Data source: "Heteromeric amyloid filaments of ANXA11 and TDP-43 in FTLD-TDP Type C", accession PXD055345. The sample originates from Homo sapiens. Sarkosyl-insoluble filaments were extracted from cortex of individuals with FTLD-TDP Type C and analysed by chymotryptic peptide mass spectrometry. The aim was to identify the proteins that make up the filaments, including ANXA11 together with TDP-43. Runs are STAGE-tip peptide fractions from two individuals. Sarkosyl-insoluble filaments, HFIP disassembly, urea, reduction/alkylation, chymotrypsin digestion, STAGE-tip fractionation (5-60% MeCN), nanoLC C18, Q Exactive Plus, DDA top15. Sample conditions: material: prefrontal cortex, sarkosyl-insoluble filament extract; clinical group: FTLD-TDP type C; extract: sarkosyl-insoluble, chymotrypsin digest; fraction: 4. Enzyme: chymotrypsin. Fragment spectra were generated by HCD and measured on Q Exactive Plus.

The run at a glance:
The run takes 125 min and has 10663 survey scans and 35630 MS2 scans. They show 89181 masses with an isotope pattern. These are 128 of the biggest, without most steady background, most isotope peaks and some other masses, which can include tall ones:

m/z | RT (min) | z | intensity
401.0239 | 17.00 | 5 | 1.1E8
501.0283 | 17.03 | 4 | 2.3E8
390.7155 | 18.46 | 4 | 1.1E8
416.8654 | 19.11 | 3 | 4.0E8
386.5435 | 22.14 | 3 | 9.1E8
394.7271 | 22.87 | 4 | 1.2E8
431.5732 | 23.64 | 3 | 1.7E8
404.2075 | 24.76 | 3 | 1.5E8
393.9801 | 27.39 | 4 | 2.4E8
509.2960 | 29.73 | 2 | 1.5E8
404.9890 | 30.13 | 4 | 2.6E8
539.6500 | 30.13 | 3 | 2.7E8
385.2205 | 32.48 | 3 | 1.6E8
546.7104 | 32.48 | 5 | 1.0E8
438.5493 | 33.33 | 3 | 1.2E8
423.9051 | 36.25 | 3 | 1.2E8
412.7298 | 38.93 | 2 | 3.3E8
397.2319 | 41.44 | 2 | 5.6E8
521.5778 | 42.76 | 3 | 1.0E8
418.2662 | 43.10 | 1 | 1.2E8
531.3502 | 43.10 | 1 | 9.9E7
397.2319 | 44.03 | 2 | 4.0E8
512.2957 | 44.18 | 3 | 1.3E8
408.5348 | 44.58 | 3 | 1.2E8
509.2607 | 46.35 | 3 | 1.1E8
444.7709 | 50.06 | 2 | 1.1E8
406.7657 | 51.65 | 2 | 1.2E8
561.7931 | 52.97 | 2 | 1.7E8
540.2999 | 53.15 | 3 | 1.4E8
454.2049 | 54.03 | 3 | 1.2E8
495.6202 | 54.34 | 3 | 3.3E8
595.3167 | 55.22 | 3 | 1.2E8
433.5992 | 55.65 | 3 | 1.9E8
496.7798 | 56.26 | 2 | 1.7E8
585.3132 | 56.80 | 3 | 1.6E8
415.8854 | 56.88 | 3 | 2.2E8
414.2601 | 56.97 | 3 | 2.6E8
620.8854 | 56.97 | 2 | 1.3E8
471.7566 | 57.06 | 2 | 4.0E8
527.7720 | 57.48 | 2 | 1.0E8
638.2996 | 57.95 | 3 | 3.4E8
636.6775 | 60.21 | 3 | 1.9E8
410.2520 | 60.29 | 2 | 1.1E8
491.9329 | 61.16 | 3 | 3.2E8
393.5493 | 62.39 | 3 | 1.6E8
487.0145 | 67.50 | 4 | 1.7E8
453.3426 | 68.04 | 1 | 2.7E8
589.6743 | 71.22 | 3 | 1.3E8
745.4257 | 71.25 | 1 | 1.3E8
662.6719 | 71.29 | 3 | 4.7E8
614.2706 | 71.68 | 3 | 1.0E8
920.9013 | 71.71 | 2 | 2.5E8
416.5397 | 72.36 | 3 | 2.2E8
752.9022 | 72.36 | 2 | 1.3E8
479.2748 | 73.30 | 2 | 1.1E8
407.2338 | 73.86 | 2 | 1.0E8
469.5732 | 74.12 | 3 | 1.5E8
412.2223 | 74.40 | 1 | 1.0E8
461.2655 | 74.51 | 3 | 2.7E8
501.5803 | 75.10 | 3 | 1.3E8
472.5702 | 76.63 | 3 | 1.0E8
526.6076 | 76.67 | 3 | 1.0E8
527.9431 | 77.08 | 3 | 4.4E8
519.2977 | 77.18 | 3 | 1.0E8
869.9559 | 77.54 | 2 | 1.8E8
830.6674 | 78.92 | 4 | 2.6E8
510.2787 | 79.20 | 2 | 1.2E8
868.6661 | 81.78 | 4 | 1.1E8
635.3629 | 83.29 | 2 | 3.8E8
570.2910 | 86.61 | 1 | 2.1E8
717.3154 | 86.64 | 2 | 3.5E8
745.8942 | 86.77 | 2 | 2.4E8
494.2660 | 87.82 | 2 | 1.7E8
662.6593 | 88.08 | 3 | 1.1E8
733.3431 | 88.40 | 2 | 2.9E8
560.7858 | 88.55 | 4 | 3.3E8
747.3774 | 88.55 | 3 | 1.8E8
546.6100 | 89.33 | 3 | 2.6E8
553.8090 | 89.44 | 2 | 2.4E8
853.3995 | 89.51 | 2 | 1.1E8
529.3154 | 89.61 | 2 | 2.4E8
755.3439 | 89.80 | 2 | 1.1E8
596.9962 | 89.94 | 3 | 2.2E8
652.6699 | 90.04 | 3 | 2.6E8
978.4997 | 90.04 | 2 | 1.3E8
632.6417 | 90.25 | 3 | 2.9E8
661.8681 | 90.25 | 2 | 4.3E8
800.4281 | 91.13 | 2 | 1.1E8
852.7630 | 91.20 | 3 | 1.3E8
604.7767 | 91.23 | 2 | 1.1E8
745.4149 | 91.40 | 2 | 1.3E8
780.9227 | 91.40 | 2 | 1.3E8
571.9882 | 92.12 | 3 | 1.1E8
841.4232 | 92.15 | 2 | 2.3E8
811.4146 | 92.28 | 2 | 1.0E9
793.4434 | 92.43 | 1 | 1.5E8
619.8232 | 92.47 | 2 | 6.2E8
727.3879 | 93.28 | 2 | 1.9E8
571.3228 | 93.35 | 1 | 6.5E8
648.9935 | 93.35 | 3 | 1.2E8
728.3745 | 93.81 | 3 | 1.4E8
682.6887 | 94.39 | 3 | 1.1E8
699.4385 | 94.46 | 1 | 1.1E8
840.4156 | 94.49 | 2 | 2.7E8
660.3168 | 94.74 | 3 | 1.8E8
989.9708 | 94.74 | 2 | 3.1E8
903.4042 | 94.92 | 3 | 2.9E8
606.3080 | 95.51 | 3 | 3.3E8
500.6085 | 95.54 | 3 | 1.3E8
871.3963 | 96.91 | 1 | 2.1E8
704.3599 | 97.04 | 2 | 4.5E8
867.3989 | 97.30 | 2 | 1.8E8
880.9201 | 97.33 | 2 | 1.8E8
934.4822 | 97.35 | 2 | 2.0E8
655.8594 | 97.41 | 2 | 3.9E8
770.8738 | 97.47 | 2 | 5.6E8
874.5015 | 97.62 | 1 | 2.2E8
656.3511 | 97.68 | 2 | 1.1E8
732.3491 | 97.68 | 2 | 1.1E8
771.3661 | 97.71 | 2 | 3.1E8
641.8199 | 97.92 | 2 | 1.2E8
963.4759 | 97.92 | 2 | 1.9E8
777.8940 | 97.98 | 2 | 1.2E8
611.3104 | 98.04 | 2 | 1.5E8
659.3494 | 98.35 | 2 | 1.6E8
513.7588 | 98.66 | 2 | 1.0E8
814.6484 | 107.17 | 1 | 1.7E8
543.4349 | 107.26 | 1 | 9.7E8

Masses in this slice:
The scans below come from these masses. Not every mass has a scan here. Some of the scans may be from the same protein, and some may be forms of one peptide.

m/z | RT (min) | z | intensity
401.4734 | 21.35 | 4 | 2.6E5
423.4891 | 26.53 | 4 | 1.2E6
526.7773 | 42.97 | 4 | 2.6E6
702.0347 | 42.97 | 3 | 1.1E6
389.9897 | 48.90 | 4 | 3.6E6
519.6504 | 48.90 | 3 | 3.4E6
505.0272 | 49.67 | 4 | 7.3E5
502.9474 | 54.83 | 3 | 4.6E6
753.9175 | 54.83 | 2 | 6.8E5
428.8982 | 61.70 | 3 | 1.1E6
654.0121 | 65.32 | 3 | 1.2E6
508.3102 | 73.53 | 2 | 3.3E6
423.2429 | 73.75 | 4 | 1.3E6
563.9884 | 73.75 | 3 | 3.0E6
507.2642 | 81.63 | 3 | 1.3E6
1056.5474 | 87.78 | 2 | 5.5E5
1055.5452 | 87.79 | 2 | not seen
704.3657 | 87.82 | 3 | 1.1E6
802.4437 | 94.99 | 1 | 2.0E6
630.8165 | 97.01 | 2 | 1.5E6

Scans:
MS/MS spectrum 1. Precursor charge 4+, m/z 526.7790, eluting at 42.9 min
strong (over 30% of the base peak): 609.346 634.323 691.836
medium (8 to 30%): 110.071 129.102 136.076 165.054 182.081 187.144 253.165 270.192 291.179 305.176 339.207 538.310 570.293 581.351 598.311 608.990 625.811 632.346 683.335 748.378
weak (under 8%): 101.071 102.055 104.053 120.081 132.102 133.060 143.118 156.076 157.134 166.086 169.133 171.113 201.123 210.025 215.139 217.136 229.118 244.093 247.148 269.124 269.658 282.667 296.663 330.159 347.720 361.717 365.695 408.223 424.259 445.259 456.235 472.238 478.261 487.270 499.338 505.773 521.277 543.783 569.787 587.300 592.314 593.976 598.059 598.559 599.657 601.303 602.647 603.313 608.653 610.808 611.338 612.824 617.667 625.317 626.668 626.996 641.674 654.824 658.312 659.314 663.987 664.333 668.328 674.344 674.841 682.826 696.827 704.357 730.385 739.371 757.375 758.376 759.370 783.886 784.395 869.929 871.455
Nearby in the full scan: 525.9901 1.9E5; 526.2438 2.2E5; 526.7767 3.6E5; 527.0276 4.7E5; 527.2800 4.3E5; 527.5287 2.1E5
Assignment: IRPGNALDQESARRGTTVY
Confidence: 99%
From: Exosome complex exonuclease RRP44 (DIS3, Q9Y2L1)
Annotated peaks: y1 at 182.081, y9²⁺ at 505.773, y10²⁺ at 570.293, y11²⁺ at 634.323, y12²⁺ at 691.836, y13²⁺ at 748.378, y18³⁺ at 664.333, b2 at 270.192, b5 at 538.310, b5²⁺ at 269.658, b6 at 609.346, b6²⁺ at 305.176, b7²⁺ at 361.717, b17³⁺ at 608.653, b18³⁺ at 641.674, y11-H2O²⁺ at 625.317, y11-NH3²⁺ at 625.811, y12-H2O²⁺ at 682.826, y13-H2O²⁺ at 739.371, b2-NH3 at 253.165, b5-NH3 at 521.277, b6-NH3 at 592.314, b6-NH3²⁺ at 296.663, a6 at 581.351, internal TV at 201.123, internal LD at 229.118, internal DQ at 244.093, internal PGN at 269.124, imm(Q) at 101.071, imm(E) at 102.055, imm(Y) at 136.076, b17³⁺+i at 608.990

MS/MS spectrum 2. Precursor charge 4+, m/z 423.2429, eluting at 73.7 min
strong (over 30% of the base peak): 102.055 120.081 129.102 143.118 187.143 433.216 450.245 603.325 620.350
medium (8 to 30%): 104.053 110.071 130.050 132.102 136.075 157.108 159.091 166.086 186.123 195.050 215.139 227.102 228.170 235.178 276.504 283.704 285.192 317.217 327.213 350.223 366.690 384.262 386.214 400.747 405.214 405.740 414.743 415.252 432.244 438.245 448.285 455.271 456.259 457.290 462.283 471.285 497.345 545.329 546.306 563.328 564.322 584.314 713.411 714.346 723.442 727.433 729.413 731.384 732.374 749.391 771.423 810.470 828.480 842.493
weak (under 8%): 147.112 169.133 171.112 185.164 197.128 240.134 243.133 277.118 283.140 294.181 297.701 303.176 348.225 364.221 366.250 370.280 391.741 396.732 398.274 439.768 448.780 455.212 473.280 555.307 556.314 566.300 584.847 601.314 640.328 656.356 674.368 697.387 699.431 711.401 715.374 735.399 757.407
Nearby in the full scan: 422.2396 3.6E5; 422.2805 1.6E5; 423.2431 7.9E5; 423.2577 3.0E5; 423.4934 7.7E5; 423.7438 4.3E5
Assignment: VKKEELTLEGIRQF
Confidence: 99%
From: Eukaryotic initiation factor 4A-I (EIF4A1, P60842)
Annotated peaks: y1 at 166.086, y3 at 450.245, y4 at 563.328, y5 at 620.350, y6 at 749.391, y10²⁺ at 603.325, b2 at 228.170, b6 at 727.433, b6²⁺ at 364.221, b7 at 828.480, b7²⁺ at 414.743, b8²⁺ at 471.285, b10²⁺ at 564.322, y2-NH3 at 277.118, y3-NH3 at 433.216, y4-NH3 at 546.306, y6-H2O at 731.384, y6-NH3²⁺ at 366.690, b7-H2O at 810.470, b7-H2O²⁺ at 405.740, b8-H2O²⁺ at 462.283, b10-H2O²⁺ at 555.307, internal GIR at 327.213, internal GIRQ at 455.271, imm(E) at 102.055, imm(F) at 120.081

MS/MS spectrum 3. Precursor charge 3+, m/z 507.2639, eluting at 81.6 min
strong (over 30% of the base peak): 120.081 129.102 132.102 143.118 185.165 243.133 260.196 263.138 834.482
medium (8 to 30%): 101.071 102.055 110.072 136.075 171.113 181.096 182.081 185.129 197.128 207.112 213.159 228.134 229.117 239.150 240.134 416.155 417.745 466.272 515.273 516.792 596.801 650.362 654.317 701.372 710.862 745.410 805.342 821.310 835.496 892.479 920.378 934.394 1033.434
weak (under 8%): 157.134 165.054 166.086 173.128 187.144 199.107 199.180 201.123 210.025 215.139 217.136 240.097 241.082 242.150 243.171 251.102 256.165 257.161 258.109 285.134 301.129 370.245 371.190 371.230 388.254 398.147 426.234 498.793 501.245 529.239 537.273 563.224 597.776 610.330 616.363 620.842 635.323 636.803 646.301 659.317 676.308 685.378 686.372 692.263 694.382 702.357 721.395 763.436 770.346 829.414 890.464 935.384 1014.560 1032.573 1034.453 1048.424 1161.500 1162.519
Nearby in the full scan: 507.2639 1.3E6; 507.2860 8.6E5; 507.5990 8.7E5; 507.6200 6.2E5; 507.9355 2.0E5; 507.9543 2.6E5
Assignment: VLDYHFEEVQKL
Confidence: 99%
From: Copine-2 (CPNE2, Q96FN4)
Annotated peaks: y1 at 132.102, y2 at 260.196, y3 at 388.254, y5 at 616.363, y6 at 745.410, y7 at 892.479, y8²⁺ at 515.273, y9²⁺ at 596.801, y10²⁺ at 654.317, y11²⁺ at 710.862, b2 at 213.159, y2-NH3 at 243.171, y3-H2O at 370.245, y3-NH3 at 371.230, a2 at 185.165, internal DYH at 416.155, internal LDYH at 529.239, internal DYHF at 563.224, imm(Q) at 101.071, imm(E) at 102.055, imm(H) at 110.072, imm(F) at 120.081, imm(Y) at 136.075

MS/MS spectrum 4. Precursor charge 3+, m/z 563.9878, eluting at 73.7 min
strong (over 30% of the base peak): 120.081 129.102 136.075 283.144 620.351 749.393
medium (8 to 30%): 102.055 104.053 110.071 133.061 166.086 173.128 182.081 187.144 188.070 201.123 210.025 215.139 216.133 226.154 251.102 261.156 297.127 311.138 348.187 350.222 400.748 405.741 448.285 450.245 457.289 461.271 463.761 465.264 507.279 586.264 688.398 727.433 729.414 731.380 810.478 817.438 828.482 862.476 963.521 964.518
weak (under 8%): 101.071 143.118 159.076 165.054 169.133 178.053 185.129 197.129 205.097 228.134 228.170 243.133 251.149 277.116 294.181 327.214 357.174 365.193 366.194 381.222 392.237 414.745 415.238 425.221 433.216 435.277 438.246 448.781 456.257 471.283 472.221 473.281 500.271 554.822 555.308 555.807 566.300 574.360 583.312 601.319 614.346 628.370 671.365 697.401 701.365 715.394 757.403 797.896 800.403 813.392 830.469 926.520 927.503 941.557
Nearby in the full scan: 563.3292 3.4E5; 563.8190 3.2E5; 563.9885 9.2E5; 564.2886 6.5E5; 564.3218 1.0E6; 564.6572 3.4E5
Same neutral mass as scan 2, in a different charge state and at about the same time. Recurring here: that scan's b6, b7, b7²⁺, b8²⁺, y1, y3, y5 and y6.
Assignment: VKKEELTLEGIRQF
Confidence: 99%
From: Eukaryotic initiation factor 4A-I (EIF4A1, P60842)
Annotated peaks: y1 at 166.086, y3 at 450.245, y5 at 620.351, y6 at 749.393, y7 at 862.476, y8 at 963.521, b2 at 228.170, b5 at 614.346, b6 at 727.433, b7 at 828.482, b7²⁺ at 414.745, b8 at 941.557, b8²⁺ at 471.283, y2-NH3 at 277.116, y3-NH3 at 433.216, y6-H2O at 731.380, y6-H2O²⁺ at 366.194, b7-H2O at 810.478, b7-H2O²⁺ at 405.741, b10-H2O²⁺ at 555.308, b10-NH3²⁺ at 555.807, internal GIR at 327.214, internal EGIR at 456.257, internal KEEL at 500.271, imm(Q) at 101.071, imm(E) at 102.055, imm(F) at 120.081

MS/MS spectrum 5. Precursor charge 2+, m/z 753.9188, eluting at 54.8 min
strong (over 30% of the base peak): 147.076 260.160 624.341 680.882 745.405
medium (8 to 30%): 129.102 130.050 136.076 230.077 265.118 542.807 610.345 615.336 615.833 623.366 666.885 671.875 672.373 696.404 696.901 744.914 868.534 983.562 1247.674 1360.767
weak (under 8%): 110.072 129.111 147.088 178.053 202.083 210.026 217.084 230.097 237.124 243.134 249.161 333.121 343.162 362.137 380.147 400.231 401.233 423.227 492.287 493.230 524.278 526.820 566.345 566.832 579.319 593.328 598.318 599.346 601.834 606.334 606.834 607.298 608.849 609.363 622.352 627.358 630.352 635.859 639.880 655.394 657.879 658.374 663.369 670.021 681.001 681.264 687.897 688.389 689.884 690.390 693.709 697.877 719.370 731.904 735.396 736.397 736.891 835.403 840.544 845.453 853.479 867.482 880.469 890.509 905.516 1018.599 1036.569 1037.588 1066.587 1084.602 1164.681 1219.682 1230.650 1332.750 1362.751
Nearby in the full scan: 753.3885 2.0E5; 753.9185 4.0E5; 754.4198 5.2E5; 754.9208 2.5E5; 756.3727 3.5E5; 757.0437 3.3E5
Assignment: DNIKRKLDTYLQ
Confidence: 99%
From: Glycogenin-1 (GYG1, P46976)
Annotated peaks: y1 at 147.076, y2 at 260.160, y3 at 423.227, y4 at 524.278, y7 at 880.469, y8 at 1036.569, y9 at 1164.681, y11²⁺ at 696.404, b2 at 230.077, b3 at 343.162, b5 at 627.358, b7 at 868.534, b8 at 983.562, b8²⁺ at 492.287, b9 at 1084.602, b9²⁺ at 542.807, b10 at 1247.674, b10²⁺ at 624.341, b11 at 1360.767, b11²⁺ at 680.882, y1-NH3 at 130.050, y2-NH3 at 243.134, y11-NH3²⁺ at 687.897, b9-H2O at 1066.587, b10-NH3 at 1230.650, b10-H2O²⁺ at 615.336, b10-NH3²⁺ at 615.833, b11-H2O²⁺ at 671.875, b11-NH3²⁺ at 672.373, a2 at 202.083, a7 at 840.544, a10 at 1219.682, parent-H2O²⁺ at 744.914, parent-NH3²⁺ at 745.405, internal DT at 217.084, internal TY-CO at 237.124, internal TY at 265.118, internal DTY-H2O at 362.137, internal DTY at 380.147, internal LDTY at 493.230, imm(Y) at 136.076, y11²⁺+i at 696.901

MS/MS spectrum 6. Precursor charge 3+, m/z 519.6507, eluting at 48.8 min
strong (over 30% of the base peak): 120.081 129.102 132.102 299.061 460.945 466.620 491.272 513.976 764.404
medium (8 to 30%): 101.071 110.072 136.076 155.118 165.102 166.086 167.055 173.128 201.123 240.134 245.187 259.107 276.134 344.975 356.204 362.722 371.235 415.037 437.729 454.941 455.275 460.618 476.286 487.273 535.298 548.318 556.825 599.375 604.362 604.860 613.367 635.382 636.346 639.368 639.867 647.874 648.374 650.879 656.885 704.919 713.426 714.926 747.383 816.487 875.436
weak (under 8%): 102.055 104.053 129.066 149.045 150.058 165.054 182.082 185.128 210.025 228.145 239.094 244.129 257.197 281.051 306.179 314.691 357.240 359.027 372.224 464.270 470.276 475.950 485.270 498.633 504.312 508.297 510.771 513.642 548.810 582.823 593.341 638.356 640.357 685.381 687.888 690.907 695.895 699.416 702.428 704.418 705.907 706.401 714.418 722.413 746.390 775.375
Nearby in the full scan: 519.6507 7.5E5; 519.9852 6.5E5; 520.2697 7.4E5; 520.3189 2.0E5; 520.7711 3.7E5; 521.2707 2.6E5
Assignment: KKDKQLNEKISLL
Confidence: 99%
From: ADP-ribose glycohydrolase MACROD1 (MACROD1, Q9BQ69)
Annotated peaks: y1 at 132.102, y2 at 245.187, y7 at 816.487, y11²⁺ at 650.879, y12²⁺ at 714.926, b2 at 257.197, b2²⁺ at 129.102, b3 at 372.224, b5²⁺ at 314.691, b6²⁺ at 371.235, b9²⁺ at 556.825, b10²⁺ at 613.367, b11²⁺ at 656.885, b12²⁺ at 713.426, b5-NH3²⁺ at 306.179, b6-NH3²⁺ at 362.722, b10-H2O²⁺ at 604.362, b10-NH3²⁺ at 604.860, b11-H2O²⁺ at 647.874, b11-NH3²⁺ at 648.374, b12-H2O²⁺ at 704.418, b12-NH3²⁺ at 704.919, parent-H2O³⁺ at 513.642, parent-NH3³⁺ at 513.976, internal DKQL at 485.270, imm(Q) at 101.071, imm(E) at 102.055

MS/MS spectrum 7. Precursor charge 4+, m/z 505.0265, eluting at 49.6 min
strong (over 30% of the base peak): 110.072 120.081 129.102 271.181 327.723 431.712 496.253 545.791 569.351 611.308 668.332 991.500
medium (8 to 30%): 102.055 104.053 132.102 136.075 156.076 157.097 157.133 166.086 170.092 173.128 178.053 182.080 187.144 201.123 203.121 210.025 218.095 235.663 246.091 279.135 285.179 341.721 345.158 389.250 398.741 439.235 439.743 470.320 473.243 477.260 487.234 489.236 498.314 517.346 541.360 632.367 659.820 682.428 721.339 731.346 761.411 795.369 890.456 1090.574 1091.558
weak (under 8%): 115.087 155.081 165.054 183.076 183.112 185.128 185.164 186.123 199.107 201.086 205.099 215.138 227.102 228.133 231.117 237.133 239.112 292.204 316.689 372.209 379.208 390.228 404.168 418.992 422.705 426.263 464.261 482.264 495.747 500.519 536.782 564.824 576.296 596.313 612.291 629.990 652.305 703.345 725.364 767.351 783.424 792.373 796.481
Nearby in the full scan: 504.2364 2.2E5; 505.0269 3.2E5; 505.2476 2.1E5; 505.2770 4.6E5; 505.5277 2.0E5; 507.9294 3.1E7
Assignment: GRKGVAINMVTEEDKRTL
Confidence: 99%
From: Eukaryotic initiation factor 4A-I (EIF4A1, P60842)
Annotated peaks: y1 at 132.102, y3 at 389.250, y4 at 517.346, y5 at 632.367, y5²⁺ at 316.689, y6 at 761.411, y7 at 890.456, y8 at 991.500, y8²⁺ at 496.253, y9 at 1090.574, y9²⁺ at 545.791, y10²⁺ at 611.308, y11²⁺ at 668.332, b5 at 498.314, b6 at 569.351, b6²⁺ at 285.179, b7 at 682.428, b7²⁺ at 341.721, b8 at 796.481, b8²⁺ at 398.741, b9²⁺ at 464.261, y2-H2O at 215.138, y3-H2O²⁺ at 186.123, y6-H2O²⁺ at 372.209, y9-H2O²⁺ at 536.782, y11-NH3²⁺ at 659.820, b8-NH3²⁺ at 390.228, a5 at 470.320, parent-H2O⁴⁺ at 500.519, internal GVA at 228.133, internal NMV at 345.158, imm(E) at 102.055, imm(M) at 104.053

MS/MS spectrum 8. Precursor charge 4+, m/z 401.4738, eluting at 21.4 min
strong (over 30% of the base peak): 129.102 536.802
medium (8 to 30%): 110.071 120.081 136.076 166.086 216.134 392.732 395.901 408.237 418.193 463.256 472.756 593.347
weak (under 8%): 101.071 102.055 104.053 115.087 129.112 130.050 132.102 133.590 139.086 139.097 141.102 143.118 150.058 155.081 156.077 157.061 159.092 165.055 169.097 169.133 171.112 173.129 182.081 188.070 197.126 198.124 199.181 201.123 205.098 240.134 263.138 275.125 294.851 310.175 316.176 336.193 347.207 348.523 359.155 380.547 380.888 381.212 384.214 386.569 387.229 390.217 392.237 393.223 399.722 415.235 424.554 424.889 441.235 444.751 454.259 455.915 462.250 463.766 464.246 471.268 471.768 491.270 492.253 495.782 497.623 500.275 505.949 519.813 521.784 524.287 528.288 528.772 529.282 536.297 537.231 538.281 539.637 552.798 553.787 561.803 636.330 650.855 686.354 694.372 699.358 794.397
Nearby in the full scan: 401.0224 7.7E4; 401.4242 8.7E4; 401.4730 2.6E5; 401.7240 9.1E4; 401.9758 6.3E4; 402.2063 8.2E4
Assignment: SKSDIKESRRHLF
Confidence: 95%
From: Exosome complex exonuclease RRP44 (DIS3, Q9Y2L1)
Annotated peaks: y1 at 166.086, y6²⁺ at 408.237, y7²⁺ at 472.756, y8²⁺ at 536.802, y9²⁺ at 593.347, y9³⁺ at 395.901, y10²⁺ at 650.855, y11²⁺ at 694.372, y11³⁺ at 463.256, y12³⁺ at 505.949, b2 at 216.134, b4 at 418.193, y6-NH3²⁺ at 399.722, y7-NH3²⁺ at 464.246, y8-NH3²⁺ at 528.288, b2-H2O at 198.124, internal ESRR at 529.282, imm(E) at 102.055, imm(H) at 110.071, imm(F) at 120.081, imm(R) at 129.112

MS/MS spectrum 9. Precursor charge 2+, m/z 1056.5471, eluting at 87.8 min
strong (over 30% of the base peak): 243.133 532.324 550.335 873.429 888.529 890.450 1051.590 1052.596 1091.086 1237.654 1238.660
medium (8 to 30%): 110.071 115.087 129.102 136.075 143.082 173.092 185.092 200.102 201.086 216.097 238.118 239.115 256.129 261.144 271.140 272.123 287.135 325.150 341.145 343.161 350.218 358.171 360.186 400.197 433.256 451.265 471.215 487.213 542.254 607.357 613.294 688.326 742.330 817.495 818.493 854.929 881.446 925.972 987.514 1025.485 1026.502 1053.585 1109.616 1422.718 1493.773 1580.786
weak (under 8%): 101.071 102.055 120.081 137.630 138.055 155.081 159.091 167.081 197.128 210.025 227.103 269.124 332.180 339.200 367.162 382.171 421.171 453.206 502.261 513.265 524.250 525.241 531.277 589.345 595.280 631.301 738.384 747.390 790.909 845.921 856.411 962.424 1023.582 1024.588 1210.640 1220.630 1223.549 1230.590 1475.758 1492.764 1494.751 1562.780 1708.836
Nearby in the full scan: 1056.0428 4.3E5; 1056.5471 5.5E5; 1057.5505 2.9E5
Assignment: VIHTVGPIAYGEPSASQAAEL selected as M+2
Confidence: 99%
From: ADP-ribose glycohydrolase MACROD1 (MACROD1, Q9BQ69)
Annotated peaks: y2 at 261.144, y3 at 332.180, y5 at 531.277, y9 at 873.429, b3 at 350.218, b4 at 451.265, b5 at 550.335, b6 at 607.357, b8 at 817.495, b9 at 888.529, b10 at 1051.590, b12 at 1237.654, b15 at 1492.764, y2-H2O at 243.133, y5-H2O at 513.265, y9-NH3 at 856.411, b4-H2O at 433.256, b5-H2O at 532.324, b6-H2O at 589.345, b17-NH3²⁺ at 845.921, b18-NH3²⁺ at 881.446, internal PSA-H2O at 238.118, internal PSA at 256.129, internal ASQ-H2O at 269.124, internal QAA at 271.140, internal AAE at 272.123, internal ASQ at 287.135, internal GPIA at 339.200, internal PSAS at 343.161, internal ASQA at 358.171, internal AYGE at 421.171, internal PSASQ at 471.215, internal PIAYG at 502.261, internal PSASQA at 542.254, imm(Q) at 101.071, imm(E) at 102.055, imm(H) at 110.071, imm(Y) at 136.075, b8+i at 818.493, b10+i at 1052.596, b12+i at 1238.660, b15+i at 1493.773

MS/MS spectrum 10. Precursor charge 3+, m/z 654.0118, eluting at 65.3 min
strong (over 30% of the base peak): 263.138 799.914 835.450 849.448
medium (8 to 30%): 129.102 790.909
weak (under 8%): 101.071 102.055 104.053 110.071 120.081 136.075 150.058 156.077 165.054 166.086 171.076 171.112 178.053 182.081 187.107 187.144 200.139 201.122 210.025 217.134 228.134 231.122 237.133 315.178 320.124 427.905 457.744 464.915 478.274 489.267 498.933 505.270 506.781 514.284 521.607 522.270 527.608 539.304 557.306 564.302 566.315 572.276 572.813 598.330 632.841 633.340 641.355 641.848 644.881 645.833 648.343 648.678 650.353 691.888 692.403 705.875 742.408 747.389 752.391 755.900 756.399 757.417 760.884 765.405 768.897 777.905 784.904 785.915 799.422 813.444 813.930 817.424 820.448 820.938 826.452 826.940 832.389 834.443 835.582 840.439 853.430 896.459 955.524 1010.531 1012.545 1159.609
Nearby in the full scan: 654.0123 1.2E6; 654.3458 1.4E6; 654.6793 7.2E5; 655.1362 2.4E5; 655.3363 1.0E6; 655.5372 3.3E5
Assignment: TGRQEVSRIPASQTSVPF
Confidence: 99%
From: Casein kinase I isoform epsilon (CSNK1E, P49674)
Annotated peaks: y1 at 166.086, y2 at 263.138, b3 at 315.178, b5 at 572.276, b8²⁺ at 457.744, b9²⁺ at 514.284, b11²⁺ at 598.330, b12²⁺ at 641.848, b13²⁺ at 705.875, b14²⁺ at 756.399, b15²⁺ at 799.914, b16²⁺ at 849.448, b9-NH3 at 1010.531, b12-H2O²⁺ at 632.841, b14-H2O²⁺ at 747.389, b15-H2O²⁺ at 790.909, b16-H2O²⁺ at 840.439, internal VS at 187.107, imm(Q) at 101.071, imm(E) at 102.055, imm(F) at 120.081, b12-H2O²⁺+i at 633.340

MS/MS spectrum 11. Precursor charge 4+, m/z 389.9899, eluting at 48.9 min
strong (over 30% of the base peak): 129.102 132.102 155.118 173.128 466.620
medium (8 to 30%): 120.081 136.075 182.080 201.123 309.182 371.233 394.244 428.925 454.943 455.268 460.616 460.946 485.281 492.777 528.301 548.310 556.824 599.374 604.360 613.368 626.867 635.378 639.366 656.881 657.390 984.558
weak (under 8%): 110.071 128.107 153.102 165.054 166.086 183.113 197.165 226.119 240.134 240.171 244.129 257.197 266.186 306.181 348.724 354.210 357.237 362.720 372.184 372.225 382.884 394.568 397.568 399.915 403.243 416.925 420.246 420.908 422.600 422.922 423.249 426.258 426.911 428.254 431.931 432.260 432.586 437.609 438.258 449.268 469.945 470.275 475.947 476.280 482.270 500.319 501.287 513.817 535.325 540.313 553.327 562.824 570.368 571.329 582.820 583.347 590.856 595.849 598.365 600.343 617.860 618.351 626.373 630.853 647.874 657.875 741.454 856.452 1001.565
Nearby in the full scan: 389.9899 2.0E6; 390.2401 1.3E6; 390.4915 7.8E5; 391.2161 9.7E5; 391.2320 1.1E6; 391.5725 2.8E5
The same neutral mass as scan 6, in a different charge state and at about the same time. Shared peaks include scan 6's b2, b2²⁺, b3, b6²⁺, b9²⁺, b10²⁺, b11²⁺ and y1.
Assignment: KKDKQLNEKISLL
Confidence: 99%
From: ADP-ribose glycohydrolase MACROD1 (MACROD1, Q9BQ69)
Annotated peaks: y1 at 132.102, b2 at 257.197, b2²⁺ at 129.102, b3 at 372.225, b4 at 500.319, b6 at 741.454, b6²⁺ at 371.233, b7²⁺ at 428.254, b8 at 984.558, b8²⁺ at 492.777, b9²⁺ at 556.824, b10²⁺ at 613.368, b11²⁺ at 656.881, b11³⁺ at 438.258, b12³⁺ at 475.947, b2-NH3 at 240.171, b3-H2O at 354.210, b5-NH3²⁺ at 306.181, b6-NH3²⁺ at 362.720, b9-NH3²⁺ at 548.310, b10-H2O²⁺ at 604.360, b11-H2O²⁺ at 647.874, b12³⁺+i at 476.280

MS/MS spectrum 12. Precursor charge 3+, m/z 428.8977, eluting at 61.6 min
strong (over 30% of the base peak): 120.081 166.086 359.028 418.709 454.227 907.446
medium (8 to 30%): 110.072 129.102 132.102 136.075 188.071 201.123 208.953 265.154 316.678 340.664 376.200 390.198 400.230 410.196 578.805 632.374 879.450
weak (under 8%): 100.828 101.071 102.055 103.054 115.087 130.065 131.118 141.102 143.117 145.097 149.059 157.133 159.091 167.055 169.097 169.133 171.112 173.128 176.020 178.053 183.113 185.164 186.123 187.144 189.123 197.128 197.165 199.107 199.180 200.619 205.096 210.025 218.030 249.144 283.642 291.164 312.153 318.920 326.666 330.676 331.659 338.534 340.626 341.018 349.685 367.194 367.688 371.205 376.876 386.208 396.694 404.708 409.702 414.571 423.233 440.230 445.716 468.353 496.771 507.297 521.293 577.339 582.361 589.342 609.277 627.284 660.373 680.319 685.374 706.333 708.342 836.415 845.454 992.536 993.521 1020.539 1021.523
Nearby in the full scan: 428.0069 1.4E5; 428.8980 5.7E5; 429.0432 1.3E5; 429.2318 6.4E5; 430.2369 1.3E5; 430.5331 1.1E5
Assignment: RGHNTNVGAIVF
Confidence: 99%
From: U4/U6 small nuclear ribonucleoprotein Prp4 (PRPF4, O43172)
Annotated peaks: y1 at 166.086, y2 at 265.154, b5²⁺ at 283.642, b6 at 680.319, b6²⁺ at 340.664, b7²⁺ at 390.198, b8 at 836.415, b8²⁺ at 418.709, b9 at 907.446, b9²⁺ at 454.227, b10 at 1020.539, b6-H2O²⁺ at 331.659, b8-H2O²⁺ at 409.702, b8-NH3²⁺ at 410.196, b9-NH3²⁺ at 445.716, a9 at 879.450, a10 at 992.536, imm(H) at 110.072, imm(F) at 120.081

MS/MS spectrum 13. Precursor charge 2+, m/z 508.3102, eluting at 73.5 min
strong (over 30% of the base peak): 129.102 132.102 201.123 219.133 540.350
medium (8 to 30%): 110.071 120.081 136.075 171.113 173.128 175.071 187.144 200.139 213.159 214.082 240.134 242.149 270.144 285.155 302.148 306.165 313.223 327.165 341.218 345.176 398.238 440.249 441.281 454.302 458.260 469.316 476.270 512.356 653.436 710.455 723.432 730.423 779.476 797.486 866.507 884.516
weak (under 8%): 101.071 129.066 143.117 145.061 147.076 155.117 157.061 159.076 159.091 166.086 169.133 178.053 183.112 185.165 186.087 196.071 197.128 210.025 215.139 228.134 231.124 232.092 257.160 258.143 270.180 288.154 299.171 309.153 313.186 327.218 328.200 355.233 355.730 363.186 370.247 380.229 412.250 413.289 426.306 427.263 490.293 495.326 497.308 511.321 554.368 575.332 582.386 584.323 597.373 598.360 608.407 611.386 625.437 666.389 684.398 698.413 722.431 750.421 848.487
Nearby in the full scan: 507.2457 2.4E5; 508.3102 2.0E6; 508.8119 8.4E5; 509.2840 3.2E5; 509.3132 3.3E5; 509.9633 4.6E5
Assignment: AKGALVLGSSL
Confidence: 99%
From: Glycogenin-1 (GYG1, P46976)
Annotated peaks: y1 at 132.102, y2 at 219.133, y3 at 306.165, y4 at 363.186, y5 at 476.270, b2 at 200.139, b3 at 257.160, b4 at 328.200, b5 at 441.281, b6 at 540.350, b7 at 653.436, b7²⁺ at 327.218, b8 at 710.455, b8²⁺ at 355.730, b9 at 797.486, b10 at 884.516, y2-H2O at 201.123, y3-H2O at 288.154, y4-H2O at 345.176, y5-H2O at 458.260, b2-NH3 at 183.112, b3-NH3 at 240.134, b9-H2O at 779.476, b10-H2O at 866.507, a5 at 413.289, a6 at 512.356, a7 at 625.437, internal GA-CO at 101.071, internal GA at 129.066, internal LG-CO at 143.117, internal GS at 145.061, internal SS-CO at 147.076, internal SS-H2O at 157.061, internal LG at 171.113, internal SS at 175.071, internal LV-CO at 185.165, internal LV at 213.159, internal GSS-H2O at 214.082, internal GSS at 232.092, internal GAL at 242.149, internal LGS at 258.143, internal VLG at 270.180, internal GALV at 341.218, internal KGAL at 370.247

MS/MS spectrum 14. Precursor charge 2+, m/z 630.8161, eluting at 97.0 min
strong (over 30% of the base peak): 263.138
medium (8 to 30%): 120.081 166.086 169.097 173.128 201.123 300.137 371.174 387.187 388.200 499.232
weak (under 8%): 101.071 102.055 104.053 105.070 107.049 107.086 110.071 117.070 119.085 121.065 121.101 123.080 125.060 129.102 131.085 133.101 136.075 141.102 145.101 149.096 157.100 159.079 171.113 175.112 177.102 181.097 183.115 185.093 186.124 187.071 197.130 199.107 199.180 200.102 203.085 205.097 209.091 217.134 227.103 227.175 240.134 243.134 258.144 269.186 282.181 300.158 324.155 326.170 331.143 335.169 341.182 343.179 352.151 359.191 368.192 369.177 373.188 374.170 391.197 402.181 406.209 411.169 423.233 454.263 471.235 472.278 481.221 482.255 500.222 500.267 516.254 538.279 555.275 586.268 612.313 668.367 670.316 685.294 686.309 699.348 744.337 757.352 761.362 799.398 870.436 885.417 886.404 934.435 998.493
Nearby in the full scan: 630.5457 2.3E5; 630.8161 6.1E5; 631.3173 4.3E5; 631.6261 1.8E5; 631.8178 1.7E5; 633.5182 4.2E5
Assignment: SLGEIPAMAQPF
Confidence: 99%
From: Glycogenin-1 (GYG1, P46976)
Annotated peaks: y1 at 166.086, y2 at 263.138, y3 at 391.197, y7 at 761.362, b2 at 201.123, b3 at 258.144, b4 at 387.187, b5 at 500.267, b7 at 668.367, b8 at 799.398, b9 at 870.436, b10 at 998.493, y3-H2O at 373.188, y3-NH3 at 374.170, y7-NH3 at 744.337, b2-H2O at 183.115, b3-H2O at 240.134, b4-H2O at 369.177, b5-H2O at 482.255, a2 at 173.128, a4 at 359.191, a5 at 472.278, internal PA-CO at 141.102, internal PA at 169.097, internal LG at 171.113, internal GE at 187.071, internal AQ at 200.102, internal AM at 203.085, internal EI at 243.134, internal IPA at 282.181, internal PAM at 300.137, internal LGE at 300.158, internal MAQ at 331.143, internal PAMA at 371.174, internal AMAQ at 402.181, internal PAMAQ at 499.232, imm(Q) at 101.071, imm(E) at 102.055, imm(M) at 104.053, imm(F) at 120.081

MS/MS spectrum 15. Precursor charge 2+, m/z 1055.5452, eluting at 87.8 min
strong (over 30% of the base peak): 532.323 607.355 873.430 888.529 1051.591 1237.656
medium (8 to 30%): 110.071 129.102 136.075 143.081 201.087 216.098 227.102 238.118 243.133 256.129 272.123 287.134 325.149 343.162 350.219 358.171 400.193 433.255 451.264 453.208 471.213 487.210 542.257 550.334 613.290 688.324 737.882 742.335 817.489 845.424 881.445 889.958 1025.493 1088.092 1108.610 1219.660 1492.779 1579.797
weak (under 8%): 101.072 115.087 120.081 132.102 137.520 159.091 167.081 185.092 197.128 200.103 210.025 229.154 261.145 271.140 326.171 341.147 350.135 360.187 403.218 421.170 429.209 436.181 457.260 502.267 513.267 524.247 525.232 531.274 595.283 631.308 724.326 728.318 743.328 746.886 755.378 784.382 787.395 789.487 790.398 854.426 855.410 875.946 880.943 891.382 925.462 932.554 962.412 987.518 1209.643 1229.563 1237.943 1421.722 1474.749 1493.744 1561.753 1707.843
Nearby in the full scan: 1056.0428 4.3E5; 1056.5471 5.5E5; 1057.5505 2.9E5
Assignment: VIHTVGPIAYGEPSASQAAEL
Confidence: 99%
From: ADP-ribose glycohydrolase MACROD1 (MACROD1, Q9BQ69)
Annotated peaks: y1 at 132.102, y2 at 261.145, y4 at 403.218, y5 at 531.274, y9 at 873.430, b3 at 350.219, b4 at 451.264, b5 at 550.334, b6 at 607.355, b8 at 817.489, b9 at 888.529, b10 at 1051.591, b11 at 1108.610, b12 at 1237.656, b14 at 1421.722, b15 at 1492.779, b15²⁺ at 746.886, b16 at 1579.797, b16²⁺ at 790.398, b17 at 1707.843, b17²⁺ at 854.426, b18²⁺ at 889.958, b19²⁺ at 925.462, y2-H2O at 243.133, y5-H2O at 513.267, y9-H2O at 855.410, b4-H2O at 433.255, b5-H2O at 532.323, b12-H2O at 1219.660, b15-H2O at 1474.749, b15-H2O²⁺ at 737.882, b17-H2O²⁺ at 845.424, b18-H2O²⁺ at 880.943, b18-NH3²⁺ at 881.445, internal AA-CO at 115.087, internal AA at 143.081, internal PS-H2O at 167.081, internal PS at 185.092, internal QA at 200.103, internal AE at 201.087, internal SQ at 216.098, internal EP at 227.102, internal PSA-H2O at 238.118, internal PSA at 256.129, internal QAA at 271.140, internal AAE at 272.123, internal ASQ at 287.134, internal PSAS at 343.162, internal YGE at 350.135, internal ASQA at 358.171, internal AYGE at 421.170, internal PIAYG at 502.267, internal PSASQA at 542.257, internal PIAYGE at 631.308, imm(Q) at 101.072, imm(H) at 110.071, imm(Y) at 136.075

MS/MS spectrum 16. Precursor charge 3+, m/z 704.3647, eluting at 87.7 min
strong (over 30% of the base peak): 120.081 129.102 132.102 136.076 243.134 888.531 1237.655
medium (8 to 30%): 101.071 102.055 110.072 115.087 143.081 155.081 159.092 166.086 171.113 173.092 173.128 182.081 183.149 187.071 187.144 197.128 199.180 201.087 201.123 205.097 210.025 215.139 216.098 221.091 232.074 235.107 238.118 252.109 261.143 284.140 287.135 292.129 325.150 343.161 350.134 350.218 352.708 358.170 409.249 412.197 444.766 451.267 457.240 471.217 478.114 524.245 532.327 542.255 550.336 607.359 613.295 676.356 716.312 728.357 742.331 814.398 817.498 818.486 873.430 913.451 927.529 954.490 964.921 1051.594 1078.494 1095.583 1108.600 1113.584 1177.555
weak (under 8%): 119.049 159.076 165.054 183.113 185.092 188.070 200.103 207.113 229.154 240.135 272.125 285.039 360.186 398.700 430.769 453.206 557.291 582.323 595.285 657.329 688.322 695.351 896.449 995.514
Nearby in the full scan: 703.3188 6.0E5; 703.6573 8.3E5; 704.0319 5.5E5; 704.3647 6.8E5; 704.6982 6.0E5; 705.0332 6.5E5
Assignment: VIHTVGPIAYGEPSASQAAEL selected as M+1
Confidence: 99%
From: ADP-ribose glycohydrolase MACROD1 (MACROD1, Q9BQ69)
Annotated peaks: y1 at 132.102, y2 at 261.143, y9 at 873.430, b3 at 350.218, b4 at 451.267, b5 at 550.336, b6 at 607.359, b7²⁺ at 352.708, b8 at 817.498, b8²⁺ at 409.249, b9 at 888.531, b9²⁺ at 444.766, b10 at 1051.594, b11 at 1108.600, b12 at 1237.655, y2-H2O at 243.134, b5-H2O at 532.327, internal AAE at 272.125, internal ASQ at 287.135, internal AYG at 292.129, internal PSAS at 343.161, internal YGE at 350.134, internal ASQA at 358.170, internal PSASQ at 471.217, internal PSASQA at 542.255, imm(Q) at 101.071, imm(E) at 102.055, imm(H) at 110.072, imm(Y) at 136.076

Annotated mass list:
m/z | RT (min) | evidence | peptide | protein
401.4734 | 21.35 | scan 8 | SKSDIKESRRHLF | DIS3
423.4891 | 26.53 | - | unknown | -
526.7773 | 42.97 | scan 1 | IRPGNALDQESARRGTTVY | DIS3
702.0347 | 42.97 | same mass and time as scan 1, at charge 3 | IRPGNALDQESARRGTTVY | DIS3
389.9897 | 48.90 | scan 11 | KKDKQLNEKISLL | MACROD1
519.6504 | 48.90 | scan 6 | KKDKQLNEKISLL | MACROD1
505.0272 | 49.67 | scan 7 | GRKGVAINMVTEEDKRTL | EIF4A1
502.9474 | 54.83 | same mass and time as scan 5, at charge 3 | DNIKRKLDTYLQ | GYG1
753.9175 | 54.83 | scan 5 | DNIKRKLDTYLQ | GYG1
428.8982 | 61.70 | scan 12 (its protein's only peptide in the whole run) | RGHNTNVGAIVF | PRPF4 (rests on one peptide)
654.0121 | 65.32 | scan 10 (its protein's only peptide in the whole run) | TGRQEVSRIPASQTSVPF | CSNK1E (rests on one peptide)
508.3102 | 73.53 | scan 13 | AKGALVLGSSL | GYG1
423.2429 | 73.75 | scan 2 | VKKEELTLEGIRQF | EIF4A1
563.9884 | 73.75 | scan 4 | VKKEELTLEGIRQF | EIF4A1
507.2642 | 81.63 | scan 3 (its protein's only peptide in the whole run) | VLDYHFEEVQKL | CPNE2 (rests on one peptide)
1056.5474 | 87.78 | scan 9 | VIHTVGPIAYGEPSASQAAEL selected as M+2 | MACROD1
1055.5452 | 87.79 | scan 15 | VIHTVGPIAYGEPSASQAAEL | MACROD1
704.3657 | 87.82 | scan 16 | VIHTVGPIAYGEPSASQAAEL selected as M+1 | MACROD1
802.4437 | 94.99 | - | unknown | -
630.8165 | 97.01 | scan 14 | SLGEIPAMAQPF | GYG1

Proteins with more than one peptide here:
- Scans 1 and 8: 2 peptides of Exosome complex exonuclease RRP44 (DIS3, Q9Y2L1). These scans cover residues 361-373 and 513-531 of its 958 residues.
- Scans 2, 4 and 7: 2 peptides of Eukaryotic initiation factor 4A-I (EIF4A1, P60842). These scans cover residues 236-249 and 367-384 of its 406 residues.
- Scans 5, 13 and 14: 3 peptides of Glycogenin-1 (GYG1, P46976). These scans cover residues 16-26, 304-315 and 339-350 of its 350 residues.
- Scans 6, 9, 11, 15 and 16: 2 peptides of ADP-ribose glycohydrolase MACROD1 (MACROD1, Q9BQ69). These scans cover residues 145-157 and 223-243 of its 325 residues.